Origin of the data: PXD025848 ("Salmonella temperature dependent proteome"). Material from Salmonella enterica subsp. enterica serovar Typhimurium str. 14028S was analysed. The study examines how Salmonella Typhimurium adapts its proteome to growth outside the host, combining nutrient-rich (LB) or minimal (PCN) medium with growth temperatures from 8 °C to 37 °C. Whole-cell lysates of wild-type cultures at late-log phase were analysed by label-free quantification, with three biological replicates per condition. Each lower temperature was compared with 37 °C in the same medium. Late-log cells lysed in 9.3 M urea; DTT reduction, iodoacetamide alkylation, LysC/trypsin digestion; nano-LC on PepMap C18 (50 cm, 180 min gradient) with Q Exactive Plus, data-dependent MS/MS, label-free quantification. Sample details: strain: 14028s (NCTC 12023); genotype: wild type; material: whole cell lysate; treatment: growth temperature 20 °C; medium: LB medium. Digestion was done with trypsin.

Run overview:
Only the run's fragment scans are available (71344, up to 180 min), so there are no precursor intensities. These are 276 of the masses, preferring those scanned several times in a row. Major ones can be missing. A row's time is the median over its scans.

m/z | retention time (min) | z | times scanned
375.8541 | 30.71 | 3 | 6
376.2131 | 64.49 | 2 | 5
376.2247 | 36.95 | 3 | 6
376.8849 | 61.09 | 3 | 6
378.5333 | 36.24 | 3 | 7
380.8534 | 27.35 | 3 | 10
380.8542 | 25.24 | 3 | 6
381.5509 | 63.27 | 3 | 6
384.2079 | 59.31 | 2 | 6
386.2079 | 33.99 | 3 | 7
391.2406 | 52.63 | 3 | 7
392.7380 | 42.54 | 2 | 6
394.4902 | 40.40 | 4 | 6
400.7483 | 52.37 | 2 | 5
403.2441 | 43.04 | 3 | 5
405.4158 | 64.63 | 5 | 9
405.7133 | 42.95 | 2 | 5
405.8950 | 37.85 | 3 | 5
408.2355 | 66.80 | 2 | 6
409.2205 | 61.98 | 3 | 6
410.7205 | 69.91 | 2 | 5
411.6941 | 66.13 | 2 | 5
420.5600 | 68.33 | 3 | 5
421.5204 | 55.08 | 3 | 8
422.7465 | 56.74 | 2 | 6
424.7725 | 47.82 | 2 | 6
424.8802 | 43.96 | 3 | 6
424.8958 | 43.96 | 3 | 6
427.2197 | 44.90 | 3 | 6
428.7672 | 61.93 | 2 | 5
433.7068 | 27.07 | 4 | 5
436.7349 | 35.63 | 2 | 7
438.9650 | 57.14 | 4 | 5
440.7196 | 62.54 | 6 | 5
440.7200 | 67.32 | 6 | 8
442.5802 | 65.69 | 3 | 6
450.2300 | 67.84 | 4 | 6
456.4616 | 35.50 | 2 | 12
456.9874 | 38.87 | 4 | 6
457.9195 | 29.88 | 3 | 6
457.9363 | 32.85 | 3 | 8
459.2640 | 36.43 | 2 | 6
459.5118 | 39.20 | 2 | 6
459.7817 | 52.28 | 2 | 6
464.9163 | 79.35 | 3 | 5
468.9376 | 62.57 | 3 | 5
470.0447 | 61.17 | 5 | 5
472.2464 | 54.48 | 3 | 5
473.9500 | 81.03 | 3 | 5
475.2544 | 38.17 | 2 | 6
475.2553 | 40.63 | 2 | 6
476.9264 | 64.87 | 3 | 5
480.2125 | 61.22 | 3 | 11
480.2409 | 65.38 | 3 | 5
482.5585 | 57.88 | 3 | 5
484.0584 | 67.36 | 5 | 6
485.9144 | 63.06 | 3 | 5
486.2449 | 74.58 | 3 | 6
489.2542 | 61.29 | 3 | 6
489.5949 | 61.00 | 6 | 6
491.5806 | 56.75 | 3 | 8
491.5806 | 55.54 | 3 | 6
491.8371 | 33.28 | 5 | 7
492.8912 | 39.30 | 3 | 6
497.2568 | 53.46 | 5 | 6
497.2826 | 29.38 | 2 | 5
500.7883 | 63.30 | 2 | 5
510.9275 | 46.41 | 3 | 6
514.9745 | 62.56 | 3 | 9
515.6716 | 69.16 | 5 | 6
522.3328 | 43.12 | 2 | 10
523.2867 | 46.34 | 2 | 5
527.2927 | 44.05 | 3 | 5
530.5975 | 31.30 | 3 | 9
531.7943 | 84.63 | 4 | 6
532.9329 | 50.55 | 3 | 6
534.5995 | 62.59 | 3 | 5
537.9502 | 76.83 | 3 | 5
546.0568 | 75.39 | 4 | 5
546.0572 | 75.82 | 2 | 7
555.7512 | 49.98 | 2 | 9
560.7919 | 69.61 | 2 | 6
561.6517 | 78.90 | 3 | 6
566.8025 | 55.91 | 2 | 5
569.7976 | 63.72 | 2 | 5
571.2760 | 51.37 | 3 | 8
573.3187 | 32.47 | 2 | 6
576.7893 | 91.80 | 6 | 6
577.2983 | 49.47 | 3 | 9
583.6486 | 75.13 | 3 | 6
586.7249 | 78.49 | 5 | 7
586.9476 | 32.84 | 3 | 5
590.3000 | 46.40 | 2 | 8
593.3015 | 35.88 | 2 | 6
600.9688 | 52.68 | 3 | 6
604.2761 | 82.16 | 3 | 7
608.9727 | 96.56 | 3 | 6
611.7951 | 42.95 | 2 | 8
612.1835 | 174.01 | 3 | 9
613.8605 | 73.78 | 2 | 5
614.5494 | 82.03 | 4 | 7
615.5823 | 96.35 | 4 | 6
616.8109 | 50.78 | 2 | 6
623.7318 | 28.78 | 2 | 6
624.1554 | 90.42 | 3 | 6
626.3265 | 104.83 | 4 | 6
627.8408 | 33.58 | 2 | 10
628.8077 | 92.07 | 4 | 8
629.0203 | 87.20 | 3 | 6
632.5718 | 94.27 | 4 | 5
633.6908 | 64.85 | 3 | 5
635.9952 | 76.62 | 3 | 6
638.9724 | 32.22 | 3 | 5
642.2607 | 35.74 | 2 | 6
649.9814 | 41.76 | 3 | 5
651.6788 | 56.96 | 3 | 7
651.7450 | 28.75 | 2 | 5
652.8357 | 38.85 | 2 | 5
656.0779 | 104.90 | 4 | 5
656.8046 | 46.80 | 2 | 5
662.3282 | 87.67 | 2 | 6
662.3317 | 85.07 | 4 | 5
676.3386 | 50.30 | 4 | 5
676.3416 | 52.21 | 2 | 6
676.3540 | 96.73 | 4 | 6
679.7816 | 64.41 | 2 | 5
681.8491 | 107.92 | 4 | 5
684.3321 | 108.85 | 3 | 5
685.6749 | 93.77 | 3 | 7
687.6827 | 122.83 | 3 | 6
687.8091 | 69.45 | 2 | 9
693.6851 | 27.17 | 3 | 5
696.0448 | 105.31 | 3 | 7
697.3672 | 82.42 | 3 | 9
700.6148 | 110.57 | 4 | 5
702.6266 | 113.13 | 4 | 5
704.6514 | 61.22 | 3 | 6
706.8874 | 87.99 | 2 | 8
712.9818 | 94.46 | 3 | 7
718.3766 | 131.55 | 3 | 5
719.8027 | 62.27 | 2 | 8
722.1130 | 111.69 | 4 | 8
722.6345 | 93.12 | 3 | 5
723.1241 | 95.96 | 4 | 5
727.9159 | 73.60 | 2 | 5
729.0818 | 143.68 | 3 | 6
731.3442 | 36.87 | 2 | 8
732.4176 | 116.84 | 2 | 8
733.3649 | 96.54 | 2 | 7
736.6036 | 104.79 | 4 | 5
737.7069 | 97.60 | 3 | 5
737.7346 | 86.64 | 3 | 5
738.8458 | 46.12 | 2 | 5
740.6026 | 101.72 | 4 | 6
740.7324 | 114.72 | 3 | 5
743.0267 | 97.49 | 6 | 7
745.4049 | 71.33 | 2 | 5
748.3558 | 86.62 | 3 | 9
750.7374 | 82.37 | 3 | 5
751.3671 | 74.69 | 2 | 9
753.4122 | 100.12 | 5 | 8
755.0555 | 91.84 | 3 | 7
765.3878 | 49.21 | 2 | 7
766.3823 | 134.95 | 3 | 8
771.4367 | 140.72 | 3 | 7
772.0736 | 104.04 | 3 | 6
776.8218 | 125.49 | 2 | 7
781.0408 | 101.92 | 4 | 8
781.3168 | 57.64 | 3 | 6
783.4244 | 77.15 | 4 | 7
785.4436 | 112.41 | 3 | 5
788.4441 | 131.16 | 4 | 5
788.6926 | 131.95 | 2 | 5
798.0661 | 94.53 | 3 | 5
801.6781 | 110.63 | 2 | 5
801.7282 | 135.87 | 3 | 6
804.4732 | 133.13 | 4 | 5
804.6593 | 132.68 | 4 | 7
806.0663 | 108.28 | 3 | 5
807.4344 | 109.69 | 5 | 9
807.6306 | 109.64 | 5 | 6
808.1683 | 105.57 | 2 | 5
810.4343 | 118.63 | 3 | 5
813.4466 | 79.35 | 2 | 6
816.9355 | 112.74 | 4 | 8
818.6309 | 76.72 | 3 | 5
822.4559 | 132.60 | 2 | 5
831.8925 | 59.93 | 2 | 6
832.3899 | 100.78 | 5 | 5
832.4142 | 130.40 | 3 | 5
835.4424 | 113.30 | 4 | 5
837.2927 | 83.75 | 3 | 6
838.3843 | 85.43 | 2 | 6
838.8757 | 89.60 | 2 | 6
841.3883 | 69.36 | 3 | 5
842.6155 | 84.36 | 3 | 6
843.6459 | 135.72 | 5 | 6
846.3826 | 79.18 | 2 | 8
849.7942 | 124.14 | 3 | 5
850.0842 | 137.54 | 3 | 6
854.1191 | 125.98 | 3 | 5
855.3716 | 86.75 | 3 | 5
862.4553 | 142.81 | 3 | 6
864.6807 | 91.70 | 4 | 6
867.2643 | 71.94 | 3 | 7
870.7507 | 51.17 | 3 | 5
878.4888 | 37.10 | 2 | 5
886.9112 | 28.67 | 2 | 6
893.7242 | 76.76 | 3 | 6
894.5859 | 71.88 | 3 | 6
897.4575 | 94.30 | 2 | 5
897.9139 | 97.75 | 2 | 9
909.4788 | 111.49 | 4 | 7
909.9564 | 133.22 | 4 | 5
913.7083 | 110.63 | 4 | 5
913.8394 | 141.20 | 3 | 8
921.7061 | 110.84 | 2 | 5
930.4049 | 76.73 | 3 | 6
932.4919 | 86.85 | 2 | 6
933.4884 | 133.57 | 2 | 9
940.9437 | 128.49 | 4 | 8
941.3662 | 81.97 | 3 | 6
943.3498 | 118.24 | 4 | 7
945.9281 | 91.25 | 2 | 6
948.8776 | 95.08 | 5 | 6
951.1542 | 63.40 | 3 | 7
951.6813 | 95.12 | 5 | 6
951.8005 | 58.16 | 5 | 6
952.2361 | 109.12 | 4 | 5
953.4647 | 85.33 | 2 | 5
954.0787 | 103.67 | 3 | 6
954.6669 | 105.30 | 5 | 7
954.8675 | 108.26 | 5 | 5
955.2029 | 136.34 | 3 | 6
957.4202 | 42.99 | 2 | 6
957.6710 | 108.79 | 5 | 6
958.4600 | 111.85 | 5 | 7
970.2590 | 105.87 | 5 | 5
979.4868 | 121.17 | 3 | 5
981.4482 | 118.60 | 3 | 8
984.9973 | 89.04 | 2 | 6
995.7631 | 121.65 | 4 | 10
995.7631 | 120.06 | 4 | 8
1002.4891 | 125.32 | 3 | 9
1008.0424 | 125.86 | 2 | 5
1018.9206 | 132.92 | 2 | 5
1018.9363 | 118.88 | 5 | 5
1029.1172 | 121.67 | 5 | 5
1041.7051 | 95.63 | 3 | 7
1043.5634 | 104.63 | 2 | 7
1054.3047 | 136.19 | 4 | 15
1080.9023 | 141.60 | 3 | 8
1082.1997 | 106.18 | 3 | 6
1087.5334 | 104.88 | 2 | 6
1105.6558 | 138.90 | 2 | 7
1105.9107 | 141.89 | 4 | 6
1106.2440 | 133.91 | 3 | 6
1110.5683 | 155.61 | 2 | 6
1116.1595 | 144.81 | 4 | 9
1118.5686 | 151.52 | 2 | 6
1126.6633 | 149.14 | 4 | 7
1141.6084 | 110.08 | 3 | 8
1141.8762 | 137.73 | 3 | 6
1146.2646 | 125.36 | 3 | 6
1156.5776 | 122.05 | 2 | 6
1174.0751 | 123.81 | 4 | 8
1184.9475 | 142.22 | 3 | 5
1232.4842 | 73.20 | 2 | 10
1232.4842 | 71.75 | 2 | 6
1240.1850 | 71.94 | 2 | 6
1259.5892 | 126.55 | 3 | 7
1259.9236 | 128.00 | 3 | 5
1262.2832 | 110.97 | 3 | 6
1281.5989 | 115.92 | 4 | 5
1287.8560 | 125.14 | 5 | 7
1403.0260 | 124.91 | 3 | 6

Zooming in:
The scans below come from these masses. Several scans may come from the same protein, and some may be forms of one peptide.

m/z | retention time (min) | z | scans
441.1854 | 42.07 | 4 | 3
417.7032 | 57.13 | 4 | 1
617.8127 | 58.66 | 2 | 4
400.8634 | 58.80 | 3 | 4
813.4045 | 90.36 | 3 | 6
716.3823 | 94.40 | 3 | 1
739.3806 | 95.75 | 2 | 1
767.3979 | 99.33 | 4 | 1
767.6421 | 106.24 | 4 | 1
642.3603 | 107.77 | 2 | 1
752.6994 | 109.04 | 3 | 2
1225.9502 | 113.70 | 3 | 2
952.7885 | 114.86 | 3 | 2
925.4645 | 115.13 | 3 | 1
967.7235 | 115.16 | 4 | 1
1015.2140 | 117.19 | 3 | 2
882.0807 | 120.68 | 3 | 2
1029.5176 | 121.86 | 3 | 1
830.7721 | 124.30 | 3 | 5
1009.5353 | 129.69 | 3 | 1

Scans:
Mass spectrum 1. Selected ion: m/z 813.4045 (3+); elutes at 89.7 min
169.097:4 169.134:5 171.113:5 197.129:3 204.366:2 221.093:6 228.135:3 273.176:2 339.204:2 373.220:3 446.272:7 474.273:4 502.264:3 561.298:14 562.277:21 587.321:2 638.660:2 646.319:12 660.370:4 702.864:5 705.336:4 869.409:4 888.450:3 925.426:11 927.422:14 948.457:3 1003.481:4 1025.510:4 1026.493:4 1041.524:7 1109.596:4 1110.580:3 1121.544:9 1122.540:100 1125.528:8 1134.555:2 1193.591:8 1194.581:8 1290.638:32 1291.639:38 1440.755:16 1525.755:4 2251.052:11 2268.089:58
Ions assigned:
| m/z | ion |
|---|---|
| 171.113 | b2 |
| 228.135 | b3 |
| 446.272 | y4 |
| 561.298 | y5 |
| 660.370 | y6 |
| 888.450 | y8 |
| 948.457 | y16 2+ |
| 1003.481 | y9 |
| 1041.524 | y18 2+ |
| 1109.596 | b11 |
| 1134.555 | y20 2+ |
| 2251.052 | y20-NH3 |
| 2268.089 | y20 |
Proposed peptide: AVGESVARPLEYYDNNVN[+0.9840]GTLR
P(correct): 90%
Other candidates: none found
Protein: UDP-glucose 4-epimerase (galE, P22715)

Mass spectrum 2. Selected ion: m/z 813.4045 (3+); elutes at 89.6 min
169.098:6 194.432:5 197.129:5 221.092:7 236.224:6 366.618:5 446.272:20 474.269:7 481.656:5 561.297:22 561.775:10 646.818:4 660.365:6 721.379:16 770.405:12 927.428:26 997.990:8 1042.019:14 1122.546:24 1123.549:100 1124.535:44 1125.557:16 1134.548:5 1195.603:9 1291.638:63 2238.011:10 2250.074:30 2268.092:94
The same precursor as scan 1 and at about the same time. The peaks in common include that scan's y4, y5, y6, y20 and y20 2+.
Ions assigned:
| m/z | ion |
|---|---|
| 446.272 | y4 |
| 561.297 | y5 |
| 660.365 | y6 |
| 770.405 | b8 |
| 997.990 | y17 2+ |
| 1123.549 | b21-H2O 2+ |
| 1125.557 | y20-H2O 2+ |
| 1134.548 | y20 2+ |
| 2250.074 | y20-H2O |
| 2268.092 | y20 |
Proposed peptide: AVGESVARPLEYYDNNVN[+0.9840]GTLR
P(correct): 90%
Other candidates: none found
Protein: UDP-glucose 4-epimerase (galE, P22715)

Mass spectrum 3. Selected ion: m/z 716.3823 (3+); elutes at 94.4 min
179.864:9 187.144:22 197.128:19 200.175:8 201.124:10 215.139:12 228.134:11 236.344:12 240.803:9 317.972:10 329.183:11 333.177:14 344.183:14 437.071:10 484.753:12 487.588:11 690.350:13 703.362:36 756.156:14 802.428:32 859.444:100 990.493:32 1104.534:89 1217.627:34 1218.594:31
Ions assigned: none
Proposed peptide: not identified
Seems to contain ions of: ITLNMGVGEAIADK (2+, m/z 716.38): b2 215.139, y3 333.177, y7 703.362, y8 802.428, y10 990.493, y11 1104.534, y12 1217.627

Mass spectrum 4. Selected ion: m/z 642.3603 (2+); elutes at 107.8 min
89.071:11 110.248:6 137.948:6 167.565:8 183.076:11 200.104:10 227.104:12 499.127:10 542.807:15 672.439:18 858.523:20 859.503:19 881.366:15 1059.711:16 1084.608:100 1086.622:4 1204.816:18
Ions assigned:
| m/z | ion |
|---|---|
| 183.076 | b2-NH3 |
| 200.104 | b2 |
| 227.104 | internal-PE |
| 542.807 | y9 2+ |
| 672.439 | y6 |
| 858.523 | y7 |
| 1084.608 | y9 |
Proposed peptide: AQPEWSIALLR
P(correct): 90%
Other candidates: none found
Protein: UDP-glucose 4-epimerase (galE, P22715)

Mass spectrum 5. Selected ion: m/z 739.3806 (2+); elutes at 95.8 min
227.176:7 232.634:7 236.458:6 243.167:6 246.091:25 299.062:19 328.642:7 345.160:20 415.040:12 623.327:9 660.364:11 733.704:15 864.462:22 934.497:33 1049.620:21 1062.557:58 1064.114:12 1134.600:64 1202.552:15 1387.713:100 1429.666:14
Ions assigned:
| m/z | ion |
|---|---|
| 246.091 | b2 |
| 345.160 | b3 |
| 934.497 | y9 |
| 1062.557 | y11 |
Proposed peptide: MNVAGAAFANIDGVK
P(correct): 90%
Other candidates: none found
Protein: Selenide, water dikinase (selD, Q8ZPV5)

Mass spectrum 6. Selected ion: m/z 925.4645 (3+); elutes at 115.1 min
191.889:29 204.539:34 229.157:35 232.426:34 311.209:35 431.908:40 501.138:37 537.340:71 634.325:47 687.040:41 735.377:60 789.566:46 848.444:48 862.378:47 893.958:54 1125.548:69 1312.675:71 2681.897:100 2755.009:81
Ions assigned: none
Proposed peptide: no peptide assigned

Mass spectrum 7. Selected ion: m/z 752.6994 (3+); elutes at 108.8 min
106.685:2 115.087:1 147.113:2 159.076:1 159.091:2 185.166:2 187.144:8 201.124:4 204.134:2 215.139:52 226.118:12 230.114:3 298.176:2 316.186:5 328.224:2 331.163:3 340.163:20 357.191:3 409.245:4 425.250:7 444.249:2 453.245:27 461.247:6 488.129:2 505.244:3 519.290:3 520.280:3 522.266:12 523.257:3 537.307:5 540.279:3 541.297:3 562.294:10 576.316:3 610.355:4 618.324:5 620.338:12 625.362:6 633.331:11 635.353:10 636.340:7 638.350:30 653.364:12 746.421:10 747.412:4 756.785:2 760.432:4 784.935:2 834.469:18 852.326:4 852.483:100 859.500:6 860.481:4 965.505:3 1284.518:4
Ions assigned:
| m/z | ion |
|---|---|
| 187.144 | a2 |
| 215.139 | b2 |
| 230.114 | internal-ATG |
| 461.247 | y5 |
| 562.294 | y6 |
| 633.331 | y7 |
| 746.421 | y8 |
| 859.500 | y9 |
Proposed peptide: LTGDSAEYTC[+57.0215]DALIIATGASAR
P(correct): 90%
Other candidates: none found
Protein: Thioredoxin reductase (trxB, A0A0F6AZA0)

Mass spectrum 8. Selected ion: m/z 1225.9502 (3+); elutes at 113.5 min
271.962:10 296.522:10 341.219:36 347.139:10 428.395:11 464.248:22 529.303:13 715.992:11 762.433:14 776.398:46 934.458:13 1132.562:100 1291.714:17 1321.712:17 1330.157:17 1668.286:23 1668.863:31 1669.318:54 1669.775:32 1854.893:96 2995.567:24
Ions assigned:
| m/z | ion |
|---|---|
| 341.219 | b3 |
| 464.248 | y4 |
| 776.398 | y7 |
| 934.458 | y9 |
| 1132.562 | y11 |
| 1668.286 | y31 2+ |
| 1854.893 | y17 |
Proposed peptide: NLIFSSSATVYGDQPKIPYVESFPTGTPQSPYGK
P(correct): 60%
Other candidates: none found
Protein: UDP-glucose 4-epimerase (galE, P22715), if the peptide is right

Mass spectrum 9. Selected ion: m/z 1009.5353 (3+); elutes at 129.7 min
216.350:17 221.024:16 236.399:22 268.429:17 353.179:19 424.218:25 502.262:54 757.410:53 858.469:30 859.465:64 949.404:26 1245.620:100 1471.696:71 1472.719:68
Ions assigned:
| m/z | ion |
|---|---|
| 353.179 | b4 |
| 424.218 | b5 |
| 502.262 | y4 |
| 757.410 | y7 |
| 858.469 | y8 |
| 1245.620 | b14 |
| 1471.696 | b16 |
Proposed peptide: [-17.0265]-QAGIALAGGHSIDAPEPIFGLAVTGVVPTER
P(correct): 60%
Other candidates: none found
Protein: Selenide, water dikinase (selD, Q8ZPV5), if the peptide is right

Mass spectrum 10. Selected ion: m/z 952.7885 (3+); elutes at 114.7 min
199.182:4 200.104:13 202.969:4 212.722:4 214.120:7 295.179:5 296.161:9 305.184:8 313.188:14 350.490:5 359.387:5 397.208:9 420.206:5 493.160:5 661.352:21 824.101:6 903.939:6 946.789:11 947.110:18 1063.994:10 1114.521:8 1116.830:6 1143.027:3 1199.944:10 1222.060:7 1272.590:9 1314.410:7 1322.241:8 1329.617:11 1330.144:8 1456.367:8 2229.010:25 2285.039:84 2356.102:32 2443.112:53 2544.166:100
Ions assigned:
| m/z | ion |
|---|---|
| 200.104 | b2 |
| 295.179 | b3-H2O |
| 296.161 | b3-NH3 |
| 305.184 | y3 |
| 313.188 | b3 |
| 397.208 | b4-NH3 |
| 420.206 | y4 |
| 661.352 | y7 |
| 946.789 | precursor-H2O 3+ |
| 947.110 | precursor-NH3 3+ |
| 1063.994 | y20 2+ |
| 1114.521 | y21 2+ |
| 1143.027 | y22 2+ |
| 1222.060 | y24 2+ |
| 1272.590 | y25 2+ |
| 2285.039 | y22 |
| 2356.102 | y23 |
| 2443.112 | y24 |
| 2544.166 | y25 |
Proposed peptide: QAITSAGTGC[+57.0215]MAALDAERYLDGLADASK
P(correct): 90%
Other candidates: none found
Protein: Thioredoxin reductase (trxB, A0A0F6AZA0)

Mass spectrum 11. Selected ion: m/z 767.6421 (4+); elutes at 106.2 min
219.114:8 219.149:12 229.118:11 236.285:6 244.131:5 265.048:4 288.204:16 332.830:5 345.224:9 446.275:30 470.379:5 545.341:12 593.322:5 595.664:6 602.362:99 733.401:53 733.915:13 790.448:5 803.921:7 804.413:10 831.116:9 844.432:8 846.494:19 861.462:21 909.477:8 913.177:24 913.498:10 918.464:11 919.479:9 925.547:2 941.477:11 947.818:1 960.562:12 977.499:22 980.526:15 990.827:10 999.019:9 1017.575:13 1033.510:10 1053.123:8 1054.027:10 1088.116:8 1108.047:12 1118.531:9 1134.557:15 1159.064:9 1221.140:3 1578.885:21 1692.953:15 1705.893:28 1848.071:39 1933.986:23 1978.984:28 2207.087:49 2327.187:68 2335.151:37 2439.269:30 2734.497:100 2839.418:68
Ions assigned:
| m/z | ion |
|---|---|
| 229.118 | b2 |
| 288.204 | y2 |
| 345.224 | y3 |
| 446.275 | y4 |
| 545.341 | y5 |
| 602.362 | y6 |
| 733.401 | y7 |
| 844.432 | y8-NH3 |
| 861.462 | y8 |
| 1033.510 | y10 |
| 1134.557 | y11 |
| 1159.064 | b21-H2O 2+ |
| 1705.893 | b15 |
| 1933.986 | b17 |
| 2207.087 | b20 |
| 2327.187 | y21 |
| 2335.151 | b21 |
| 2839.418 | y26 |
Proposed peptide: VEN[+0.9840]GNIILHTNRTLEEVTGDQMGVTGLR
P(correct): 40%
Other candidates: VENGNIILHTN[+0.9840]RTLEEVTGDQMGVTGLR (prob. 30%); VENGN[+0.9840]IILHTNRTLEEVTGDQMGVTGLR (prob. 10%)
Protein: Thioredoxin reductase (trxB, A0A0F6AZA0)

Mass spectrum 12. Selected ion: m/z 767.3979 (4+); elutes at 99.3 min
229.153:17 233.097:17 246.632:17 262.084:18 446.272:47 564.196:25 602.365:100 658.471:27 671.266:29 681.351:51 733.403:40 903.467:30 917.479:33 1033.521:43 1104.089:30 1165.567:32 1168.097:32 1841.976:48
Ions assigned:
| m/z | ion |
|---|---|
| 446.272 | y4 |
| 602.365 | y6 |
| 733.403 | y7 |
| 917.479 | b16 2+ |
| 1033.521 | y10 |
Proposed peptide: VENGNIILHTNRTLEEVTGDQMGVTGLR
P(correct): 60%
Other candidates: none found
Protein: Thioredoxin reductase (trxB, A0A0F6AZA0), if the peptide is right

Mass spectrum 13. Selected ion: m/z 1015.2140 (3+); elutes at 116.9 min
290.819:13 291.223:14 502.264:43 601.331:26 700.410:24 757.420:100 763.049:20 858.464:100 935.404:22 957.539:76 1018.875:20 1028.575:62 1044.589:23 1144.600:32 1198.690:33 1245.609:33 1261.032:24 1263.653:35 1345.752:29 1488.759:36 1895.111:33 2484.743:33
Ions assigned:
| m/z | ion |
|---|---|
| 502.264 | y4 |
| 601.331 | y5 |
| 700.410 | y6 |
| 757.420 | y7 |
| 858.464 | y8 |
| 957.539 | y9 |
| 1028.575 | y10 |
| 1144.600 | y22-NH3 2+ |
| 1198.690 | y12 |
| 1245.609 | b14-NH3 |
| 1345.752 | y13 |
| 1488.759 | b16 |
Proposed peptide: QAGIALAGGHSIDAPEPIFGLAVTGVVPTER
P(correct): 90%
Other candidates: none found
Protein: Selenide, water dikinase (selD, Q8ZPV5)

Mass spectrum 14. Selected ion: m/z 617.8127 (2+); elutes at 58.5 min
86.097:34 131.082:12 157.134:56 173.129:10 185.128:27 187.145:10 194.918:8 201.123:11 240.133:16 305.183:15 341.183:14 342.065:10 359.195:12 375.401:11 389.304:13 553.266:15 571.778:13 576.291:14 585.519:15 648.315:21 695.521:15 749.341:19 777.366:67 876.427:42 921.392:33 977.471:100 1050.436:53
Ions assigned:
| m/z | ion |
|---|---|
| 131.082 | a2 |
| 173.129 | internal-VT-CO |
| 201.123 | internal-VT |
| 240.133 | b3-H2O |
| 305.183 | y3 |
| 341.183 | b4-H2O |
| 359.195 | b4 |
| 648.315 | y6 |
| 777.366 | y7 |
| 876.427 | y8 |
| 977.471 | y9 |
Proposed peptide: ASVTVEDEVTGK
P(correct): 90%
Other candidates: none found
Protein: D-aminoacyl-tRNA deacylase (dtd, P58533)

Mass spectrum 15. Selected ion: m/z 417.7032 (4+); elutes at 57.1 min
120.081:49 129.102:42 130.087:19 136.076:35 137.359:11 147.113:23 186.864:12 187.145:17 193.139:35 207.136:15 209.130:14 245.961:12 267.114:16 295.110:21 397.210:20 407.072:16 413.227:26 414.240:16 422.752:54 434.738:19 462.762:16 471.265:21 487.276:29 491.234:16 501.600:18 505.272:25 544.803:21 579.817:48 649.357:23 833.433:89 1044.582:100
Ions assigned: none
Proposed peptide: no reliable match

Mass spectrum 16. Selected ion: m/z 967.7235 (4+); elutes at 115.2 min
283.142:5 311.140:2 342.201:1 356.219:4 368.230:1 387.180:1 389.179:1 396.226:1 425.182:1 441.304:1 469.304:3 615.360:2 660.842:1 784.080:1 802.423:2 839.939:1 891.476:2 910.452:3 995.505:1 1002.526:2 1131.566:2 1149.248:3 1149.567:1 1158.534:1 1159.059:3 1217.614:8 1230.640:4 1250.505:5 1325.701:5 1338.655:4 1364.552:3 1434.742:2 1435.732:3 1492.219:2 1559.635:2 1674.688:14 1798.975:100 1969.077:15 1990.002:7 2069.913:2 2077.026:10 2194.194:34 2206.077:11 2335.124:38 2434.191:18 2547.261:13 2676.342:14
Ions assigned:
| m/z | ion |
|---|---|
| 283.142 | a2 |
| 311.140 | b2 |
| 396.226 | internal-PQGI |
| 425.182 | b3 |
| 615.360 | y11 2+ |
| 891.476 | y16-NH3 2+ |
| 1674.688 | b16 |
| 1798.975 | y16 |
| 1969.077 | y18 |
| 2069.913 | b20 |
| 2194.194 | y20 |
Proposed peptide: YFNPVGAHPSGDMGEDPQGIPNNLMPYIAQVAVGRR
P(correct): 60%
Other candidates: none found
Protein: UDP-glucose 4-epimerase (galE, P22715), if the peptide is right
Probable second peptide in the scan: LIELVEESGISELEISEGEESVRISR (3+, m/z 968.17): b3 356.219, b4 469.304, y18 1990.002, y20 2206.077, y21 2335.124, y22 2434.191

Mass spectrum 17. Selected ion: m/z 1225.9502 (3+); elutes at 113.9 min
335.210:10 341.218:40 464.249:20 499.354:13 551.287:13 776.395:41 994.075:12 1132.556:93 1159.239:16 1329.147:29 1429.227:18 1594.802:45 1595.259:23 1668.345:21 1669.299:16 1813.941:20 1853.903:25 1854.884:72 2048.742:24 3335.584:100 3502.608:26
Ions assigned:
| m/z | ion |
|---|---|
| 341.218 | b3 |
| 464.249 | y4 |
| 551.287 | y5 |
| 776.395 | y7 |
| 1132.556 | y11 |
| 1594.802 | y15 |
| 1854.884 | y17 |
| 3335.584 | y31 |
Proposed peptide: NLIFSSSATVYGDQPKIPYVESFPTGTPQSPYGK
P(correct): 60%
Other candidates: none found
Protein: UDP-glucose 4-epimerase (galE, P22715), if the peptide is right

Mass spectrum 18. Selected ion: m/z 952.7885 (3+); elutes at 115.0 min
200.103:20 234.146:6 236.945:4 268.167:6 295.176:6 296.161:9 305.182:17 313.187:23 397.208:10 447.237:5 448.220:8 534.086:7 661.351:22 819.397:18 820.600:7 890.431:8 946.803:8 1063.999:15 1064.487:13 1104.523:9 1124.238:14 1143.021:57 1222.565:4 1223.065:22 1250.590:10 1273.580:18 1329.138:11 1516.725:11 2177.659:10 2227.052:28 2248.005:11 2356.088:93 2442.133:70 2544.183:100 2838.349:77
The same precursor as scan 10 and at about the same time. The peaks in common include that scan's b2, b3, y3, y7, y20 2+, y22 2+, y23 and y25.
Ions assigned:
| m/z | ion |
|---|---|
| 200.103 | b2 |
| 234.146 | y2 |
| 295.176 | b3-H2O |
| 296.161 | b3-NH3 |
| 305.182 | y3 |
| 313.187 | b3 |
| 397.208 | b4-NH3 |
| 661.351 | y7 |
| 1063.999 | y20 2+ |
| 1143.021 | y22 2+ |
| 1329.138 | y26 2+ |
| 2356.088 | y23 |
| 2544.183 | y25 |
Proposed peptide: QAITSAGTGC[+57.0215]MAALDAERYLDGLADASK
P(correct): 90%
Other candidates: none found
Protein: Thioredoxin reductase (trxB, A0A0F6AZA0)

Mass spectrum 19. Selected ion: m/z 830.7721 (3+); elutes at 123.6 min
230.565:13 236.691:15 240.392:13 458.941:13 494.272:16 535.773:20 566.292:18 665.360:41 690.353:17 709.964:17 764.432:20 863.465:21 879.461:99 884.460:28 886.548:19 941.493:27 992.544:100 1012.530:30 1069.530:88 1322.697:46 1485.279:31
Ions assigned:
| m/z | ion |
|---|---|
| 494.272 | b5 |
| 566.292 | y5 |
| 665.360 | y6 |
| 764.432 | y7 |
| 879.461 | y8 |
| 884.460 | b8 |
| 941.493 | b9 |
| 992.544 | y9 |
| 1012.530 | b10 |
| 1069.530 | b11 |
| 1322.697 | y13 |
Proposed peptide: SGVHIYNLGAGVGSSVLDVVNAFSK
P(correct): 90%
Other candidates: none found
Protein: UDP-glucose 4-epimerase (galE, P22715)

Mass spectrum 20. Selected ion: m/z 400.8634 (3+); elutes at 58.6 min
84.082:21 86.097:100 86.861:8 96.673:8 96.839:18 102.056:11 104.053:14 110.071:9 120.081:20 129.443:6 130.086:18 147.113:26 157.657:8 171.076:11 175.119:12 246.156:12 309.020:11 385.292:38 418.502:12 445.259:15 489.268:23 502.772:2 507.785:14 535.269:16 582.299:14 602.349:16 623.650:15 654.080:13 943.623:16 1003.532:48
Ions assigned: none
Proposed peptide: no confident match

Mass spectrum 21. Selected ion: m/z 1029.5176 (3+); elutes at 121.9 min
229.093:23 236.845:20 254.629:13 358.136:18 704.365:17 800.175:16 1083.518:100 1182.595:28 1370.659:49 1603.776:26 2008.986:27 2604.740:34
Ions assigned:
| m/z | ion |
|---|---|
| 229.093 | b2 |
| 358.136 | b3 |
| 1083.518 | y9 |
| 1182.595 | y10 |
| 1370.659 | y12 |
| 1603.776 | b14 |
Proposed peptide: NNEVIQTHPLVGWDISTVDSYDALMLR
P(correct): 60%
Other candidates: none found
Protein: Biofilm formation regulatory protein BssS (bssS, A0A0F6AZZ4), if the peptide is right

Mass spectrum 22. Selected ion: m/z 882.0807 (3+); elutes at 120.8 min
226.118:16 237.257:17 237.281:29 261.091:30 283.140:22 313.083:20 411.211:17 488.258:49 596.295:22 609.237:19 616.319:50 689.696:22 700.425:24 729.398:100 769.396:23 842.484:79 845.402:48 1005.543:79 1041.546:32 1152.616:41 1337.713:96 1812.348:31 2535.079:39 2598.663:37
Ions assigned:
| m/z | ion |
|---|---|
| 226.118 | internal-PQ |
| 261.091 | b2 |
| 283.140 | internal-PQG |
| 488.258 | y4 |
| 609.237 | b5 |
| 616.319 | y5 |
| 729.398 | y6 |
| 842.484 | y7 |
| 1005.543 | y8 |
| 1152.616 | y9 |
| 1337.713 | y11 |
Proposed peptide: MEFSNPFDNPQGQFYILQNAQR
P(correct): 90%
Other candidates: none found
Protein: Cytoplasmic protein (ybdZ, A0A0F6AY75)

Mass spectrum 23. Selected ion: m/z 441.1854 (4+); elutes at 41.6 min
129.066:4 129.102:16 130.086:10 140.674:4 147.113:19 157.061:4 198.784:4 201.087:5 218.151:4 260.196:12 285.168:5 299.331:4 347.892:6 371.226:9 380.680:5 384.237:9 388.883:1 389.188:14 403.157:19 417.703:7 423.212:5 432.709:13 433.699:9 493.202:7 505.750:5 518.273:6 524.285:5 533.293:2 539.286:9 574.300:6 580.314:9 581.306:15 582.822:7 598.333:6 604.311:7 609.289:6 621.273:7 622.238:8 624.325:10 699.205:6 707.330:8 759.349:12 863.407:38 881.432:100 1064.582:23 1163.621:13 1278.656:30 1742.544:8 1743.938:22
Ions assigned: none
Proposed peptide: unidentified

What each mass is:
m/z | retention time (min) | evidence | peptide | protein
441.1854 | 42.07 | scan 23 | unknown | -
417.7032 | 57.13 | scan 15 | unknown | -
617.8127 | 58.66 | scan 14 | ASVTVEDEVTGK | dtd
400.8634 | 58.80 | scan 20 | unknown | -
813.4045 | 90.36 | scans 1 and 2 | AVGESVARPLEYYDNNVN[+0.9840]GTLR | galE
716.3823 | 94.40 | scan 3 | unknown | -
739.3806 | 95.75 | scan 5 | MNVAGAAFANIDGVK | selD
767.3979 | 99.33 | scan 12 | VENGNIILHTNRTLEEVTGDQMGVTGLR (uncertain) | trxB, if the peptide is right
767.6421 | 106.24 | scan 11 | VEN[+0.9840]GNIILHTNRTLEEVTGDQMGVTGLR (site uncertain) | trxB
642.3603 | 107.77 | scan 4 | AQPEWSIALLR | galE
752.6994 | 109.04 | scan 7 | LTGDSAEYTC[+57.0215]DALIIATGASAR | trxB
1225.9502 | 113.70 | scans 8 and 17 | NLIFSSSATVYGDQPKIPYVESFPTGTPQSPYGK (uncertain) | galE, if the peptide is right
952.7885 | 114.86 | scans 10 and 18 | QAITSAGTGC[+57.0215]MAALDAERYLDGLADASK | trxB
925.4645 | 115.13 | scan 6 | unknown | -
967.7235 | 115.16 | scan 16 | YFNPVGAHPSGDMGEDPQGIPNNLMPYIAQVAVGRR (uncertain) | galE, if the peptide is right
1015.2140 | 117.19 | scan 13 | QAGIALAGGHSIDAPEPIFGLAVTGVVPTER | selD
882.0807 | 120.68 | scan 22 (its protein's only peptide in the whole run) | MEFSNPFDNPQGQFYILQNAQR | ybdZ (rests on one peptide)
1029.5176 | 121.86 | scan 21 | NNEVIQTHPLVGWDISTVDSYDALMLR (uncertain) | bssS, if the peptide is right
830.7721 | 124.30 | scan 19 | SGVHIYNLGAGVGSSVLDVVNAFSK | galE
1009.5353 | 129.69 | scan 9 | [-17.0265]-QAGIALAGGHSIDAPEPIFGLAVTGVVPTER (uncertain) | selD, if the peptide is right

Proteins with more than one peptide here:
- Scans 1, 2, 4 and 19: 3 peptides of UDP-glucose 4-epimerase (galE, P22715). These scans cover residues 85-106, 166-176 and 254-278 of its 338 residues. Scans 8, 16 and 17 may belong here too.
- Scans 5 and 13: 2 peptides of Selenide, water dikinase (selD, Q8ZPV5). These scans cover residues 131-161 and 209-223 of its 347 residues. Scan 9 may belong here too.
- Scans 7, 10, 11 and 18: 3 peptides of Thioredoxin reductase (trxB, A0A0F6AZA0). These scans cover residues 97-118, 195-222 and 295-322 of its 322 residues. Scan 12 may belong here too.